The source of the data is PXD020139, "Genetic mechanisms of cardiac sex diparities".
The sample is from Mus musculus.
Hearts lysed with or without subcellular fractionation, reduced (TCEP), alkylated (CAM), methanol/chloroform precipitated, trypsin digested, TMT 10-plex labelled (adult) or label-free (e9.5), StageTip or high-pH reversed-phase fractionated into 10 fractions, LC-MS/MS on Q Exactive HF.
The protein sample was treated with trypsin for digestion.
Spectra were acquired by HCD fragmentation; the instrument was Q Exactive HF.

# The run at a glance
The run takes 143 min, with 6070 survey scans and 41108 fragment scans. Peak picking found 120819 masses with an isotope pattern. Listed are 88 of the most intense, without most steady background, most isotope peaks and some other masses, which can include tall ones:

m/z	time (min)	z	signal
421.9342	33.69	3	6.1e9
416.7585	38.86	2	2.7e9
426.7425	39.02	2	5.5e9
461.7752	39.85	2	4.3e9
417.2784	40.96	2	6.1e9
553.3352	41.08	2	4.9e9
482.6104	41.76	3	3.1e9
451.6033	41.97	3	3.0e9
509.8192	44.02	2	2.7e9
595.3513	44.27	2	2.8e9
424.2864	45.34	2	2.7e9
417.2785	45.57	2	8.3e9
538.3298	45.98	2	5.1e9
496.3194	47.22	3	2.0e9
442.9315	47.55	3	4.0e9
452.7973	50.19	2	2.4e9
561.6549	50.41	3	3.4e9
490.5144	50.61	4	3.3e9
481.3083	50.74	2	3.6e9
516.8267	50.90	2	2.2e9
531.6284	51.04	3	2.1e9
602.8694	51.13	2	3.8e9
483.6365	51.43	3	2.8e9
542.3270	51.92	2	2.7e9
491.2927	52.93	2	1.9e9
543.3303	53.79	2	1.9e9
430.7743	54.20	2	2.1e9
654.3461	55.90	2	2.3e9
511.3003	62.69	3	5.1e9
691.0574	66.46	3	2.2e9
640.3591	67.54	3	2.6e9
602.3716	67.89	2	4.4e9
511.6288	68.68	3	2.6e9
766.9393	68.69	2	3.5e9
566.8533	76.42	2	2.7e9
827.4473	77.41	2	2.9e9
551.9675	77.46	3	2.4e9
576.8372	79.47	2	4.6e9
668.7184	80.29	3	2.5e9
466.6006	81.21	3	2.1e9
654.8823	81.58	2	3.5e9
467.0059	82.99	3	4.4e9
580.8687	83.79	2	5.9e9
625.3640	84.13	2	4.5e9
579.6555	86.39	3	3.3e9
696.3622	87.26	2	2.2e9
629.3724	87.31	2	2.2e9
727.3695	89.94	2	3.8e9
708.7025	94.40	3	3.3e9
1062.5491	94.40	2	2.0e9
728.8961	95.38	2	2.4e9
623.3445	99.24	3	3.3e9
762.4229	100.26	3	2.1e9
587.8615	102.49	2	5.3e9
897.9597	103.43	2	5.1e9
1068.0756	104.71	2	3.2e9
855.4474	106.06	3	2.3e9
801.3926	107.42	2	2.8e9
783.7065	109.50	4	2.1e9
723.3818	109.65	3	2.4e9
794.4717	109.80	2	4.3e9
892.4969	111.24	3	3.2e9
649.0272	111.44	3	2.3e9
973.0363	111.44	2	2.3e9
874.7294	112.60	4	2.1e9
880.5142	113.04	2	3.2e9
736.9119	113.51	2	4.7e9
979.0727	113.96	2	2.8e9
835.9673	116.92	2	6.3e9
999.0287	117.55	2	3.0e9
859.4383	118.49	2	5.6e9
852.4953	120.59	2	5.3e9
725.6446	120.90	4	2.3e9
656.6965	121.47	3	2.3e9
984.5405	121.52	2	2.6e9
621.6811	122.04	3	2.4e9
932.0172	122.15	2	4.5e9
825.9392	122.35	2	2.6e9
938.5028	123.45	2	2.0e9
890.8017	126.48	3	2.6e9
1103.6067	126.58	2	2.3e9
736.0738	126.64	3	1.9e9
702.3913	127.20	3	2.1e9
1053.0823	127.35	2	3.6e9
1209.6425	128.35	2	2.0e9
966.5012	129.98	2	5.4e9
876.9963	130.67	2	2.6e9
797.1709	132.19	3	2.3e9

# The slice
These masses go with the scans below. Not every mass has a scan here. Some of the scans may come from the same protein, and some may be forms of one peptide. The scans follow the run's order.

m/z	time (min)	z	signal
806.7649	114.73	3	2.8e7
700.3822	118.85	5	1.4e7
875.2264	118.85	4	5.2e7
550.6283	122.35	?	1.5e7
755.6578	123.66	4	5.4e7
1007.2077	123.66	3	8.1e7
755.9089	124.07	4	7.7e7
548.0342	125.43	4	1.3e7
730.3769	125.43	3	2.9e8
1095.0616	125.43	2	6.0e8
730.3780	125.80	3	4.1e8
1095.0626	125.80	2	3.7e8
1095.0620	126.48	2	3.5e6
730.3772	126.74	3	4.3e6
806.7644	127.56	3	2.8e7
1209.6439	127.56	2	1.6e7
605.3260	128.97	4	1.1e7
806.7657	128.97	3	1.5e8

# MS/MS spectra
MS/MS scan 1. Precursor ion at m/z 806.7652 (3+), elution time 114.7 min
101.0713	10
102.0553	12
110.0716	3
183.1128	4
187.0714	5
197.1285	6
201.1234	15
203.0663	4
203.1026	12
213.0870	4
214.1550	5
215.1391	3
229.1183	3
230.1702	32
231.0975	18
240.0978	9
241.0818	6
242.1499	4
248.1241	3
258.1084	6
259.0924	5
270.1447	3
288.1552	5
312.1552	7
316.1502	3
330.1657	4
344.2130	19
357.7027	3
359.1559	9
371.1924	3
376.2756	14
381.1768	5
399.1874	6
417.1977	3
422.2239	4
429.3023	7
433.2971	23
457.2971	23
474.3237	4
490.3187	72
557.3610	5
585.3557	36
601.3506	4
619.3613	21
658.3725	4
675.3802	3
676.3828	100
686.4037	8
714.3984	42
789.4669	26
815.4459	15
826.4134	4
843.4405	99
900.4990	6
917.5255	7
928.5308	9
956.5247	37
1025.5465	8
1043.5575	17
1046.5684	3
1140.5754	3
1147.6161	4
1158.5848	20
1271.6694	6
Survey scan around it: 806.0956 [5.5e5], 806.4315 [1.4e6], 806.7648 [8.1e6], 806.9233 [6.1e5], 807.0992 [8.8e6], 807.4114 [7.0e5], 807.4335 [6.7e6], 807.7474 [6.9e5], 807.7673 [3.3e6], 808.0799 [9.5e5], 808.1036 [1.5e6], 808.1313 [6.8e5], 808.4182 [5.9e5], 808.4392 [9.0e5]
What each peak is:
101.0713 → Imm-Q
102.0553 → Imm-E
183.1128 → int. IS-H2O
187.0714 → int. GE
197.1285 → int. LT-H2O
201.1234 → int. IS
203.0663 → int. SD
203.1026 → int. TE-CO
213.0870 → int. TE-H2O
214.1550 → int. LQ-CO
215.1391 → int. LT
229.1183 → int. DL
230.1702 → intact tag
231.0975 → int. TE
240.0978 → int. QE-H2O
241.0818 → int. EE-H2O
242.1499 → int. LQ
258.1084 → int. QE
259.0924 → int. EE
312.1552 → int. EIS-H2O
316.1502 → int. ISD
330.1657 → int. EIS
344.2130 → b(1)
359.1559 → int. TEQ
371.1924 → int. LQE
376.2756 → y(1)
417.1977 → int. SDLT
429.3023 → a(2)
433.2971 → y(2)
457.2971 → b(2)
490.3187 → y(3)
557.3610 → a(3)
585.3557 → b(3)
601.3506 → y(4)-H2O
619.3613 → y(4)
658.3725 → y(5)-H2O
676.3828 → y(5)
686.4037 → a(4)
714.3984 → b(4)
789.4669 → y(6)
815.4459 → a(5)
826.4134 → b(5)-NH3
843.4405 → b(5)
900.4990 → y(7)-NH3
917.5255 → y(7)
928.5308 → a(6)
956.5247 → b(6)
1025.5465 → b(7)-H2O
1043.5575 → b(7)
1046.5684 → y(8)
1140.5754 → b(8)-H2O
1147.6161 → y(9)
1158.5848 → b(8)
1271.6694 → b(9)
Likeliest peptide: [TMT6plex]-NLQEEISDLTEQLGEGGK[TMT6plex] [0.99]
From: Myosin-6 (Myh6, Q02566)

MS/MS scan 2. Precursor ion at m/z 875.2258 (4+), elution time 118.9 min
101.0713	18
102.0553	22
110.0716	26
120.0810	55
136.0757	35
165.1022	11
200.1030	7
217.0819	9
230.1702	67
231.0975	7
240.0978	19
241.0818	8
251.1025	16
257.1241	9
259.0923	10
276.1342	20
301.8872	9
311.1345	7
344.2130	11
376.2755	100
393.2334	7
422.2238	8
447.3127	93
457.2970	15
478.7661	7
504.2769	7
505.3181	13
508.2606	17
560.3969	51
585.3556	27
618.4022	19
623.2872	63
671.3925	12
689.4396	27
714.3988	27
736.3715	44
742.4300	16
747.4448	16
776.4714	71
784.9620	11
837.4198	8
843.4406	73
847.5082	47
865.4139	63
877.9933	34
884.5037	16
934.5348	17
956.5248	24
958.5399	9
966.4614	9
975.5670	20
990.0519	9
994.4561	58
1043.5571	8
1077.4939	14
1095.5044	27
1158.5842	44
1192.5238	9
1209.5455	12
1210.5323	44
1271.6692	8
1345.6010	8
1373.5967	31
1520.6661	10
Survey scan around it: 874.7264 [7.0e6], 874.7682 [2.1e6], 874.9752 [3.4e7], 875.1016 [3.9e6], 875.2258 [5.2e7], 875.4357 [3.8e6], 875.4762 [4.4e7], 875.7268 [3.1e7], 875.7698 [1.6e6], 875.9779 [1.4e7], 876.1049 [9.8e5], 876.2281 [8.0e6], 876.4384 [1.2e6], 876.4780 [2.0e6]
What each peak is:
101.0713 → Imm-Q
102.0553 → Imm-E
110.0716 → Imm-H
230.1702 → intact tag
344.2130 → b(1)
376.2755 → y(1)
457.2970 → b(2)
505.3181 → y(2)
585.3556 → b(3)
618.4022 → y(3)
714.3988 → b(4)
747.4448 → y(4)
784.9620 → y(10)++
843.4406 → b(5)
877.9933 → y(12)++
884.5037 → y(5)
934.5348 → y(13)++
956.5248 → b(6)
990.0519 → y(14)-NH3++
1043.5571 → b(7)
1158.5842 → b(8)
1271.6692 → b(9)
Likeliest peptide: [TMT6plex]-NLQEEISDLTEQLGEGGK[TMT6plex]NVHELEK[TMT6plex] with an M+1 precursor [0.99]
From: Myosin-6 (Myh6, Q02566)

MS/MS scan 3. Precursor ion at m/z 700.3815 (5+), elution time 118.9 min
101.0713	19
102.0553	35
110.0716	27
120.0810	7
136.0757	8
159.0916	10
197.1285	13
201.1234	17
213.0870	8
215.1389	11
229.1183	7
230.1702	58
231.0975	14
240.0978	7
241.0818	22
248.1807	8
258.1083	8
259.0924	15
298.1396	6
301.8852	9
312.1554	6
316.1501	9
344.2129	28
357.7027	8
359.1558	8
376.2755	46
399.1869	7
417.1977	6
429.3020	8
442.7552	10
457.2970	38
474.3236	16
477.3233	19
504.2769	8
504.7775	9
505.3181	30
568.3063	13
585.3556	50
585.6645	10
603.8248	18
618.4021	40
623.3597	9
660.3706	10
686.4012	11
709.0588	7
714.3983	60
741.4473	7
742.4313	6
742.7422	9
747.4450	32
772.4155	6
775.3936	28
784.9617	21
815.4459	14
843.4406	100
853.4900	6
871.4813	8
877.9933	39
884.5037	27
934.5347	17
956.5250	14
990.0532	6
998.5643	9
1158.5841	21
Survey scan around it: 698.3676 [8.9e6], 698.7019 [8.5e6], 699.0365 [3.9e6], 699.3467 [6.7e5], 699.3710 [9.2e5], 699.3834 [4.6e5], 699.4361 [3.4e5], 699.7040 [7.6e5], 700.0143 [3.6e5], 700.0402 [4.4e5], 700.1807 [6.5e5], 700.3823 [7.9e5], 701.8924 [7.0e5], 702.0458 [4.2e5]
What each peak is:
101.0713 → Imm-Q
102.0553 → Imm-E
110.0716 → Imm-H
197.1285 → int. LT-H2O
201.1234 → int. IS
213.0870 → int. TE-H2O
215.1389 → int. LT
229.1183 → int. DL
230.1702 → intact tag
231.0975 → int. TE
240.0978 → int. QE-H2O
241.0818 → int. EE-H2O
258.1083 → int. QE
259.0924 → int. EE
298.1396 → int. ISD-H2O
316.1501 → int. ISD
344.2129 → b(1)
359.1558 → int. TEQ
376.2755 → y(1)
417.1977 → int. SDLT
429.3020 → a(2)
442.7552 → y(5)++
457.2970 → b(2)
505.3181 → y(2)
585.3556 → b(3)
585.6645 → y(12)+++
618.4021 → y(3)
623.3597 → y(13)+++
686.4012 → a(4)
709.0588 → y(15)+++
714.3983 → b(4)
742.7422 → y(16)+++
747.4450 → y(4)
784.9617 → y(10)++
815.4459 → a(5)
843.4406 → b(5)
877.9933 → y(12)++
884.5037 → y(5)
934.5347 → y(13)++
956.5250 → b(6)
990.0532 → y(14)-NH3++
998.5643 → y(14)++
1158.5841 → b(8)
Likeliest peptide: [TMT6plex]-NLQEEISDLTEQLGEGGK[TMT6plex]NVHELEK[TMT6plex] with an M+1 precursor [0.99]
From: Myosin-6 (Myh6, Q02566)

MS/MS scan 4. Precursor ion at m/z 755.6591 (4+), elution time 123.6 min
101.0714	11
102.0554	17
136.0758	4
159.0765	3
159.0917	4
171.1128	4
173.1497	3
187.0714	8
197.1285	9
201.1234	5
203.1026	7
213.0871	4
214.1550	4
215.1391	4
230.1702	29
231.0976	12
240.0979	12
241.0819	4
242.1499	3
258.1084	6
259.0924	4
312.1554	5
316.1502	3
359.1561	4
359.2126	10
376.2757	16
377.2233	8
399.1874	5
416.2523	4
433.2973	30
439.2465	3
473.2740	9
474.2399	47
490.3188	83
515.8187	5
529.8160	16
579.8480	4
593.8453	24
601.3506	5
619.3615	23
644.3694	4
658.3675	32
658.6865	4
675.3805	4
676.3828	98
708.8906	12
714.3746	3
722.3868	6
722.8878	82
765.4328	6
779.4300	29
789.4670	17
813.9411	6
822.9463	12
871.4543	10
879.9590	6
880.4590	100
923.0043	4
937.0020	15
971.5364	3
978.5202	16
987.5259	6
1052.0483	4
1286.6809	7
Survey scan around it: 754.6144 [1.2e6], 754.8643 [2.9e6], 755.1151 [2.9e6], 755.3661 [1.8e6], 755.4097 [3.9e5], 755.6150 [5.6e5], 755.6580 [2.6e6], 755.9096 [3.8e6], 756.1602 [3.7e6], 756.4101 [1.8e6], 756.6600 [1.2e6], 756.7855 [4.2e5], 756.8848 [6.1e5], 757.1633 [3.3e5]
Relative to scan 1, this peptide measures about 601.33 Da heavier. The peaks in common include scan 1's y(1), y(2), y(3), y(4), y(5) and y(6).
What each peak is:
101.0714 → Imm-Q
102.0554 → Imm-E
159.0765 → int. GE-CO
171.1128 → int. LG
187.0714 → int. GE
197.1285 → int. LT-H2O
201.1234 → int. IS
203.1026 → int. TE-CO
213.0871 → int. TE-H2O
214.1550 → int. LQ-CO
215.1391 → int. LT
230.1702 → intact tag
231.0976 → int. TE
240.0979 → int. QE-H2O
241.0819 → int. EE-H2O
242.1499 → int. LQ
258.1084 → int. QE
259.0924 → int. EE
316.1502 → int. ISD
359.1561 → int. TEQ
359.2126 → b(1)
376.2757 → y(1)
416.2523 → b(3)++
433.2973 → y(2)
473.2740 → b(4)++
474.2399 → b(2)
490.3188 → y(3)
529.8160 → b(5)++
593.8453 → b(6)++
601.3506 → y(4)-H2O
619.3615 → y(4)
658.3675 → b(7)++
676.3828 → y(5)
714.3746 → b(8)-NH3++
722.8878 → b(8)++
779.4300 → b(9)++
789.4670 → y(6)
813.9411 → b(10)-H2O++
822.9463 → b(10)++
871.4543 → b(11)-H2O++
880.4590 → b(11)++
937.0020 → b(12)++
978.5202 → b(13)-H2O++
987.5259 → b(13)++
1052.0483 → b(14)++
Likeliest peptide: [TMT6plex]-EN[Deamidated]K[TMT6plex]NLQEEISDLTEQLGEGGK[TMT6plex] [0.98]
From: Myosin-6 (Myh6, Q02566)

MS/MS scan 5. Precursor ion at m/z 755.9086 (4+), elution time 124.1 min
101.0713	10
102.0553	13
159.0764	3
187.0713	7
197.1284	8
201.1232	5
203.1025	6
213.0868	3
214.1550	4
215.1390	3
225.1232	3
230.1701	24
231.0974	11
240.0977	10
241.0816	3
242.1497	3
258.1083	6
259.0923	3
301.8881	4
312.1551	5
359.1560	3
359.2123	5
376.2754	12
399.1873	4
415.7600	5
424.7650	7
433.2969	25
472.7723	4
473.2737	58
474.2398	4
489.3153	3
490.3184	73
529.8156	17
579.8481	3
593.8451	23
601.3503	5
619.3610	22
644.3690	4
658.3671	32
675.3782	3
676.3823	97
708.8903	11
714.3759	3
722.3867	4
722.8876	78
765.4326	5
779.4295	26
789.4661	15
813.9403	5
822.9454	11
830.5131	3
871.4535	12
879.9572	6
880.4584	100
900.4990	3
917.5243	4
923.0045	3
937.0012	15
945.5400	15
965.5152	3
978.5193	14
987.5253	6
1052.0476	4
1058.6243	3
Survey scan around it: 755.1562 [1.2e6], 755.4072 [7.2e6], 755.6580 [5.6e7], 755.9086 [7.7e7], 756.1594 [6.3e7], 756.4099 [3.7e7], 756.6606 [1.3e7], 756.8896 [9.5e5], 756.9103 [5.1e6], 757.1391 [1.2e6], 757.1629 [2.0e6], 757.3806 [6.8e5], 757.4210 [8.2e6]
What each peak is:
101.0713 → Imm-Q
102.0553 → Imm-E
159.0764 → int. GE-CO
187.0713 → int. GE
197.1284 → int. LT-H2O
201.1232 → int. IS
203.1025 → int. TE-CO
213.0868 → int. TE-H2O
214.1550 → int. LQ-CO
215.1390 → int. LT
230.1701 → intact tag
231.0974 → int. TE
240.0977 → int. QE-H2O
241.0816 → int. EE-H2O
242.1497 → int. LQ
258.1083 → int. QE
259.0923 → int. EE
359.1560 → int. TEQ
359.2123 → b(1)
376.2754 → y(1)
415.7600 → b(3)++
433.2969 → y(2)
473.2737 → b(4)++
490.3184 → y(3)
529.8156 → b(5)++
593.8451 → b(6)++
601.3503 → y(4)-H2O
619.3610 → y(4)
658.3671 → b(7)++
676.3823 → y(5)
714.3759 → b(8)-NH3++
722.8876 → b(8)++
779.4295 → b(9)++
789.4661 → y(6)
813.9403 → b(10)-H2O++
822.9454 → b(10)++
830.5131 → b(3)
871.4535 → b(11)-H2O++
880.4584 → b(11)++
900.4990 → y(7)-NH3
917.5243 → y(7)
937.0012 → b(12)++
945.5400 → b(4)
978.5193 → b(13)-H2O++
987.5253 → b(13)++
1052.0476 → b(14)++
1058.6243 → b(5)
Likeliest peptide: [TMT6plex]-ENK[TMT6plex]N[Deamidated]LQEEISDLTEQLGEGGK[TMT6plex] with an M+1 precursor [0.85]; [TMT6plex]-EN[Deamidated]K[TMT6plex]NLQEEISDLTEQLGEGGK[TMT6plex] with an M+1 precursor [0.05]
From: Myosin-6 (Myh6, Q02566)

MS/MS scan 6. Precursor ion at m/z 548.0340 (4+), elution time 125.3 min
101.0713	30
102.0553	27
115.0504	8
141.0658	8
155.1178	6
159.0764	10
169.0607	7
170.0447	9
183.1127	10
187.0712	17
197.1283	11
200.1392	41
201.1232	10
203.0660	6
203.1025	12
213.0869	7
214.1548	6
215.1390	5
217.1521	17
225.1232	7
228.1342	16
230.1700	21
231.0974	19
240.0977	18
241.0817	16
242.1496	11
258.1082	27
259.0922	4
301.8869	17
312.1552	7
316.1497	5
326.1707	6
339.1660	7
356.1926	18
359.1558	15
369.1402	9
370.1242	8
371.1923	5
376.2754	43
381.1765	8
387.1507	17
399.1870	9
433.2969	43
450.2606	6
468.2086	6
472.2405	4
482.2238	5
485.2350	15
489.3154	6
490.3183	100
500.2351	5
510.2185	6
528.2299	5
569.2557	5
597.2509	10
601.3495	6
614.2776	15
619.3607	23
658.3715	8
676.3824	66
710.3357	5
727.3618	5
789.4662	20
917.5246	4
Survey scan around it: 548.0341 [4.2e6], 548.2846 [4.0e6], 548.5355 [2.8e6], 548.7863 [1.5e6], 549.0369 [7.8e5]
Relative to scan 1, the neutral mass is about 229.17 Da lighter. Shared peaks include scan 1's y(1), y(2), y(3), y(4), y(5), y(6) and y(7). Shifted by that mass: scan 1's b(2) to 228.1342, b(3) to 356.1926, b(4) to 485.2350, b(5) to 614.2776, b(6) to 727.3618.
What each peak is:
101.0713 → Imm-Q
102.0553 → Imm-E
115.0504 → int. GG
159.0764 → int. GE-CO
169.0607 → int. GE-H2O
183.1127 → int. IS-H2O
187.0712 → int. GE
197.1283 → int. LT-H2O
200.1392 → a(2)
201.1232 → int. IS
203.0660 → int. SD
203.1025 → int. TE-CO
213.0869 → int. TE-H2O
214.1548 → int. LQ-CO
215.1390 → int. LT
217.1521 → y(2)++
228.1342 → b(2)
230.1700 → intact tag
231.0974 → int. TE
240.0977 → int. QE-H2O
241.0817 → int. EE-H2O
242.1496 → int. LQ
258.1082 → int. QE
259.0922 → int. EE
316.1497 → int. ISD
339.1660 → b(3)-NH3
356.1926 → b(3)
359.1558 → int. TEQ
369.1402 → int. QEE-H2O
371.1923 → int. LQE
376.2754 → y(1)
387.1507 → int. QEE
433.2969 → y(2)
450.2606 → y(7)-H2O++
468.2086 → b(4)-NH3
472.2405 → int. LTEQ
485.2350 → b(4)
490.3183 → y(3)
500.2351 → int. LQEE
597.2509 → b(5)-NH3
601.3495 → y(4)-H2O
614.2776 → b(5)
619.3607 → y(4)
658.3715 → y(5)-H2O
676.3824 → y(5)
710.3357 → b(6)-NH3
727.3618 → b(6)
789.4662 → y(6)
917.5246 → y(7)
Likeliest peptide: NLQEEISDLTEQLGEGGK[TMT6plex] [0.99]
From: Myosin-6 (Myh6, Q02566)

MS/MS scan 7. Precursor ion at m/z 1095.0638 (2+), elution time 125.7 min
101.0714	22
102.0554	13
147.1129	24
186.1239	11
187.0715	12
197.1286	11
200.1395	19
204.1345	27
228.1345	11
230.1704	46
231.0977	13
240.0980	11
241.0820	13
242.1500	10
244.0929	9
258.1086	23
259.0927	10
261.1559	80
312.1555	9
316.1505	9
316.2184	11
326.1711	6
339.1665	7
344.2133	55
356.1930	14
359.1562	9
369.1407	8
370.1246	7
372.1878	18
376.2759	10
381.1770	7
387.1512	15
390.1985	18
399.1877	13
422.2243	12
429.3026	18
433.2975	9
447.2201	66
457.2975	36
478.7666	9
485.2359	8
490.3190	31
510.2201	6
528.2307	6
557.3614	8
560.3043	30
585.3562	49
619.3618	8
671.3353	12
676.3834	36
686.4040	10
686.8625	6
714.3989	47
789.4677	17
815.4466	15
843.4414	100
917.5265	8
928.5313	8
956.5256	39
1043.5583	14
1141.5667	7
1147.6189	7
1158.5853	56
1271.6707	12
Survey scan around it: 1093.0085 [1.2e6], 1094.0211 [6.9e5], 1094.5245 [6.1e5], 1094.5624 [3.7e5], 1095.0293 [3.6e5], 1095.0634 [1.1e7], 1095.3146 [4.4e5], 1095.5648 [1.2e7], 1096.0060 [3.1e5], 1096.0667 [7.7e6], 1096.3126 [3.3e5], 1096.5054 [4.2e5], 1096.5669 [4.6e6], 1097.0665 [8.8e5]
The same neutral mass as scan 6, at another charge and at about the same time. The peaks in common include that scan's b(4), y(1), y(2), y(3), y(4), y(5), y(6) and y(7).
What each peak is:
101.0714 → Imm-Q
102.0554 → Imm-E
200.1395 → a(2)
228.1345 → b(2)
230.1704 → intact tag
339.1665 → b(3)-NH3
356.1930 → b(3)
376.2759 → y(1)
433.2975 → y(2)
485.2359 → b(4)
490.3190 → y(3)
619.3618 → y(4)
676.3834 → y(5)
789.4677 → y(6)
917.5265 → y(7)
1147.6189 → y(9)
Likeliest peptide: NLQEEISDLTEQLGEGGK[TMT6plex] [0.90]
From: Myosin-6 (Myh6, Q02566)

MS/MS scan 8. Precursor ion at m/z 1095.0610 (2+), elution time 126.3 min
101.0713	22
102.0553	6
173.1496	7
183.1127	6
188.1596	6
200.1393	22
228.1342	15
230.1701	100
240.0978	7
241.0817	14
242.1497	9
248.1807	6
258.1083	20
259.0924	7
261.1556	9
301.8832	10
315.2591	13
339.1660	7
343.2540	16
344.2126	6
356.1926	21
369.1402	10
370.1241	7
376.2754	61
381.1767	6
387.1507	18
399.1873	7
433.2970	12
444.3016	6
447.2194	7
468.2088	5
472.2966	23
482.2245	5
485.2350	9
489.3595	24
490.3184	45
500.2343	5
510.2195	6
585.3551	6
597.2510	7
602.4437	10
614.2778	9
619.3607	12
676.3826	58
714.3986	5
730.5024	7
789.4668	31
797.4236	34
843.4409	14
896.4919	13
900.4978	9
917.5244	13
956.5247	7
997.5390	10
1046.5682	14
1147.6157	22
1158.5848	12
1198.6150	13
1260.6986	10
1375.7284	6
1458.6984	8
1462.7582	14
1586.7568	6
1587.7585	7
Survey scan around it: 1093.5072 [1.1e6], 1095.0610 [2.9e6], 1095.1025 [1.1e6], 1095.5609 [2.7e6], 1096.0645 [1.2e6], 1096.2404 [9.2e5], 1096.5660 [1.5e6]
The same neutral mass as scan 6, at another charge. The peaks in common include scan 6's b(5), y(1), y(2), y(3), y(4), y(5), y(6) and y(7).
What each peak is:
101.0713 → Imm-Q
102.0553 → Imm-E
200.1393 → a(2)
228.1342 → b(2)
230.1701 → intact tag
240.0978 → int. QE-H2O
241.0817 → int. EE-H2O
242.1497 → int. LQ
258.1083 → int. QE
259.0924 → int. EE
339.1660 → b(3)-NH3
356.1926 → b(3)
369.1402 → int. QEE-H2O
376.2754 → y(1)
387.1507 → int. QEE
433.2970 → y(2)
468.2088 → b(4)-NH3
485.2350 → b(4)
490.3184 → y(3)
500.2343 → int. LQEE
597.2510 → b(5)-NH3
614.2778 → b(5)
619.3607 → y(4)
676.3826 → y(5)
789.4668 → y(6)
900.4978 → y(7)-NH3
917.5244 → y(7)
1046.5682 → y(8)
1147.6157 → y(9)
1260.6986 → y(10)
1375.7284 → y(11)
1462.7582 → y(12)
Likeliest peptide: NLQEEISDLTEQLGEGGK[TMT6plex] [0.99]
From: Myosin-6 (Myh6, Q02566)

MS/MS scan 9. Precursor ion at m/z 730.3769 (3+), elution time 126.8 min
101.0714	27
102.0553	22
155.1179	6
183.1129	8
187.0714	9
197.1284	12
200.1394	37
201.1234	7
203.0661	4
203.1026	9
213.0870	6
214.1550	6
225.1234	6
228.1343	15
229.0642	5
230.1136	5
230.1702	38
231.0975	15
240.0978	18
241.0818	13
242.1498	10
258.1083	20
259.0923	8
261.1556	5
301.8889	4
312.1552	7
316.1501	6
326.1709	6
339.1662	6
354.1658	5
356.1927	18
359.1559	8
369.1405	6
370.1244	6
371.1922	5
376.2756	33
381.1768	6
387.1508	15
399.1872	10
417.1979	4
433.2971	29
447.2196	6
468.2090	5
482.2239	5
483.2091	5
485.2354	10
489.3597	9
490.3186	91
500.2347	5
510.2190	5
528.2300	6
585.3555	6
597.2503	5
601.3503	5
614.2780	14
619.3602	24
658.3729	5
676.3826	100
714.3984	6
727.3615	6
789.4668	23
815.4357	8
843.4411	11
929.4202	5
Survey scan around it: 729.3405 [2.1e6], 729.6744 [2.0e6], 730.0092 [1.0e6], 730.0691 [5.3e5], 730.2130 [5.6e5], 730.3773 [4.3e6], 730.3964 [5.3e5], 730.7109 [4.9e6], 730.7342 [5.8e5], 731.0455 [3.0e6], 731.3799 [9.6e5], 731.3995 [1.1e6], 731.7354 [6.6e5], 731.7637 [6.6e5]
The same neutral mass as scan 8, in a different charge state. Recurring here: scan 8's b(4), b(5), y(1), y(2), y(3), y(4), y(5) and y(6).
What each peak is:
101.0714 → Imm-Q
102.0553 → Imm-E
183.1129 → int. IS-H2O
187.0714 → int. GE
200.1394 → a(2)
201.1234 → int. IS
203.0661 → int. SD
203.1026 → int. TE-CO
213.0870 → int. TE-H2O
214.1550 → int. LQ-CO
228.1343 → b(2)
230.1136 → int. QE-CO
230.1702 → intact tag
231.0975 → int. TE
240.0978 → int. QE-H2O
241.0818 → int. EE-H2O
242.1498 → int. LQ
258.1083 → int. QE
259.0923 → int. EE
316.1501 → int. ISD
339.1662 → b(3)-NH3
356.1927 → b(3)
359.1559 → int. TEQ
369.1405 → int. QEE-H2O
371.1922 → int. LQE
376.2756 → y(1)
387.1508 → int. QEE
417.1979 → int. SDLT
433.2971 → y(2)
468.2090 → b(4)-NH3
485.2354 → b(4)
490.3186 → y(3)
500.2347 → int. LQEE
597.2503 → b(5)-NH3
601.3503 → y(4)-H2O
614.2780 → b(5)
619.3602 → y(4)
658.3729 → y(5)-H2O
676.3826 → y(5)
727.3615 → b(6)
789.4668 → y(6)
929.4202 → b(8)
Likeliest peptide: NLQEEISDLTEQLGEGGK[TMT6plex] [0.99]
From: Myosin-6 (Myh6, Q02566)

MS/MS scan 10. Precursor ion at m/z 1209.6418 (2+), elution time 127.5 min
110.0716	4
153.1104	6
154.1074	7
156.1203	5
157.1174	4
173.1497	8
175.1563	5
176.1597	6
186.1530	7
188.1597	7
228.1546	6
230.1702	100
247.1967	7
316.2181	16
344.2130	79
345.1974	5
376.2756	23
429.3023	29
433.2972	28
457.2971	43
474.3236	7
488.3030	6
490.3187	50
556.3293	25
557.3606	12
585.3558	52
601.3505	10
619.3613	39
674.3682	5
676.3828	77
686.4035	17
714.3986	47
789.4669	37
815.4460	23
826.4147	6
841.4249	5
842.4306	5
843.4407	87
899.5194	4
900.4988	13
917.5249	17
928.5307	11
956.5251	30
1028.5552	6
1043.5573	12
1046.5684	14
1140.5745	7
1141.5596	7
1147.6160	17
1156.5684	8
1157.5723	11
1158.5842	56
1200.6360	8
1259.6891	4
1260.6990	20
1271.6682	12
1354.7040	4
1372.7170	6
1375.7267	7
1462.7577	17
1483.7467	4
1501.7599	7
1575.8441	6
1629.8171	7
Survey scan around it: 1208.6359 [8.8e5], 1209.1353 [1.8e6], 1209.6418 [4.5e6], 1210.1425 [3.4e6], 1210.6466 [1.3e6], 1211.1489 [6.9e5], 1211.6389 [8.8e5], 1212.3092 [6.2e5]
The same neutral mass as scan 1, in a different charge state, but 13 min later. Shared peaks include scan 1's y(2), y(3), y(4), y(5), y(6), y(7), y(8) and y(9).
What each peak is:
230.1702 → intact tag
316.2181 → a(1)
344.2130 → b(1)
376.2756 → y(1)
429.3023 → a(2)
433.2972 → y(2)
457.2971 → b(2)
490.3187 → y(3)
557.3606 → a(3)
585.3558 → b(3)
601.3505 → y(4)-H2O
619.3613 → y(4)
676.3828 → y(5)
686.4035 → a(4)
714.3986 → b(4)
789.4669 → y(6)
815.4460 → a(5)
826.4147 → b(5)-NH3
843.4407 → b(5)
899.5194 → y(7)-H2O
900.4988 → y(7)-NH3
917.5249 → y(7)
928.5307 → a(6)
956.5251 → b(6)
1028.5552 → y(8)-H2O
1043.5573 → b(7)
1046.5684 → y(8)
1140.5745 → b(8)-H2O
1141.5596 → b(8)-NH3
1147.6160 → y(9)
1158.5842 → b(8)
1200.6360 → p-H2O++
1260.6990 → y(10)
1271.6682 → b(9)
1354.7040 → b(10)-H2O
1372.7170 → b(10)
1375.7267 → y(11)
1462.7577 → y(12)
1483.7467 → b(11)-H2O
1501.7599 → b(11)
1575.8441 → y(13)
1629.8171 → b(12)
Likeliest peptide: [TMT6plex]-NLQEEISDLTEQLGEGGK[TMT6plex] [0.99]
From: Myosin-6 (Myh6, Q02566)

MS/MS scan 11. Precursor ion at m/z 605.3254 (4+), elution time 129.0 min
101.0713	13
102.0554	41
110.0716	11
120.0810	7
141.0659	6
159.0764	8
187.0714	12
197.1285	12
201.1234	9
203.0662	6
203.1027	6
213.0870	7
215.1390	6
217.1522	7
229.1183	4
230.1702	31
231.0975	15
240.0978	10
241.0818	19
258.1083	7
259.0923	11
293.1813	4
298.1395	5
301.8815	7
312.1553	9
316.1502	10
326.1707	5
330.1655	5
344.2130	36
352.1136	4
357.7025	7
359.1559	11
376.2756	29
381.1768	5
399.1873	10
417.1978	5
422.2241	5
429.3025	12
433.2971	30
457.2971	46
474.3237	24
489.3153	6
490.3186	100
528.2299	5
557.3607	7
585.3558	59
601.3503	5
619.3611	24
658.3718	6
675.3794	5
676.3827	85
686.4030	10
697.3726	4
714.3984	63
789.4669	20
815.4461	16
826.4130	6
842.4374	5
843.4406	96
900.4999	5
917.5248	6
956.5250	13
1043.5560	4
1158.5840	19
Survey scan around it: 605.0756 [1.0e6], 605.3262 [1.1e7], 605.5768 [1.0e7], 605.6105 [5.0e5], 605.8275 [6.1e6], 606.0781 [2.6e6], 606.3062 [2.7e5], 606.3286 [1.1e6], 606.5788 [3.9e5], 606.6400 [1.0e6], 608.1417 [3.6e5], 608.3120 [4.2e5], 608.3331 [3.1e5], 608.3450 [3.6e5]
The same neutral mass as scan 1, at another charge, but 14 min later. The peaks in common include scan 1's b(8), y(1), y(2), y(3), y(4), y(5), y(6) and y(7).
What each peak is:
101.0713 → Imm-Q
102.0554 → Imm-E
159.0764 → int. GE-CO
187.0714 → int. GE
197.1285 → int. LT-H2O
201.1234 → int. IS
203.0662 → int. SD
203.1027 → int. TE-CO
213.0870 → int. TE-H2O
215.1390 → int. LT
217.1522 → y(2)++
229.1183 → int. DL
230.1702 → intact tag
231.0975 → int. TE
240.0978 → int. QE-H2O
241.0818 → int. EE-H2O
258.1083 → int. QE
259.0923 → int. EE
298.1395 → int. ISD-H2O
312.1553 → int. EIS-H2O
316.1502 → int. ISD
330.1655 → int. EIS
344.2130 → b(1)
359.1559 → int. TEQ
376.2756 → y(1)
417.1978 → int. SDLT
429.3025 → a(2)
433.2971 → y(2)
457.2971 → b(2)
490.3186 → y(3)
557.3607 → a(3)
585.3558 → b(3)
601.3503 → y(4)-H2O
619.3611 → y(4)
658.3718 → y(5)-H2O
676.3827 → y(5)
686.4030 → a(4)
697.3726 → b(4)-NH3
714.3984 → b(4)
789.4669 → y(6)
815.4461 → a(5)
826.4130 → b(5)-NH3
843.4406 → b(5)
900.4999 → y(7)-NH3
917.5248 → y(7)
956.5250 → b(6)
1043.5560 → b(7)
1158.5840 → b(8)
Likeliest peptide: [TMT6plex]-NLQEEISDLTEQLGEGGK[TMT6plex] [0.99]
From: Myosin-6 (Myh6, Q02566)

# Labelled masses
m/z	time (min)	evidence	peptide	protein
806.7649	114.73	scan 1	[TMT6plex]-NLQEEISDLTEQLGEGGK[TMT6plex]	Myh6
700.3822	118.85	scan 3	[TMT6plex]-NLQEEISDLTEQLGEGGK[TMT6plex]NVHELEK[TMT6plex] with an M+1 precursor	Myh6
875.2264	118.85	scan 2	[TMT6plex]-NLQEEISDLTEQLGEGGK[TMT6plex]NVHELEK[TMT6plex] with an M+1 precursor	Myh6
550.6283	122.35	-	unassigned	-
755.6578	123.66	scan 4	[TMT6plex]-EN[Deamidated]K[TMT6plex]NLQEEISDLTEQLGEGGK[TMT6plex]	Myh6
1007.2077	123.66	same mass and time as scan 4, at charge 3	[TMT6plex]-EN[Deamidated]K[TMT6plex]NLQEEISDLTEQLGEGGK[TMT6plex]	Myh6
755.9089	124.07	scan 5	[TMT6plex]-ENK[TMT6plex]N[Deamidated]LQEEISDLTEQLGEGGK[TMT6plex] with an M+1 precursor	Myh6
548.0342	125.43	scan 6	NLQEEISDLTEQLGEGGK[TMT6plex]	Myh6
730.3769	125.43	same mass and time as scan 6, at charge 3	NLQEEISDLTEQLGEGGK[TMT6plex]	Myh6
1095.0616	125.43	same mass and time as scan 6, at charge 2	NLQEEISDLTEQLGEGGK[TMT6plex]	Myh6
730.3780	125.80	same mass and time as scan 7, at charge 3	NLQEEISDLTEQLGEGGK[TMT6plex]	Myh6
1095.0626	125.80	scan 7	NLQEEISDLTEQLGEGGK[TMT6plex]	Myh6
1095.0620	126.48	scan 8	NLQEEISDLTEQLGEGGK[TMT6plex]	Myh6
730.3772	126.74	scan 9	NLQEEISDLTEQLGEGGK[TMT6plex]	Myh6
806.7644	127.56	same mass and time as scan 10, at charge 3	[TMT6plex]-NLQEEISDLTEQLGEGGK[TMT6plex]	Myh6
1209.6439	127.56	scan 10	[TMT6plex]-NLQEEISDLTEQLGEGGK[TMT6plex]	Myh6
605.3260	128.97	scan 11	[TMT6plex]-NLQEEISDLTEQLGEGGK[TMT6plex]	Myh6
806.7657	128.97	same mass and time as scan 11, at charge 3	[TMT6plex]-NLQEEISDLTEQLGEGGK[TMT6plex]	Myh6

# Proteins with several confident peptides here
- Scans 1, 2, 3, 4, 5, 6, 7, 8, 9, 10 and 11: 3 peptides of Myosin-6 (Myh6, Q02566). These scans cover residues 1503-1530 of its 1938 residues.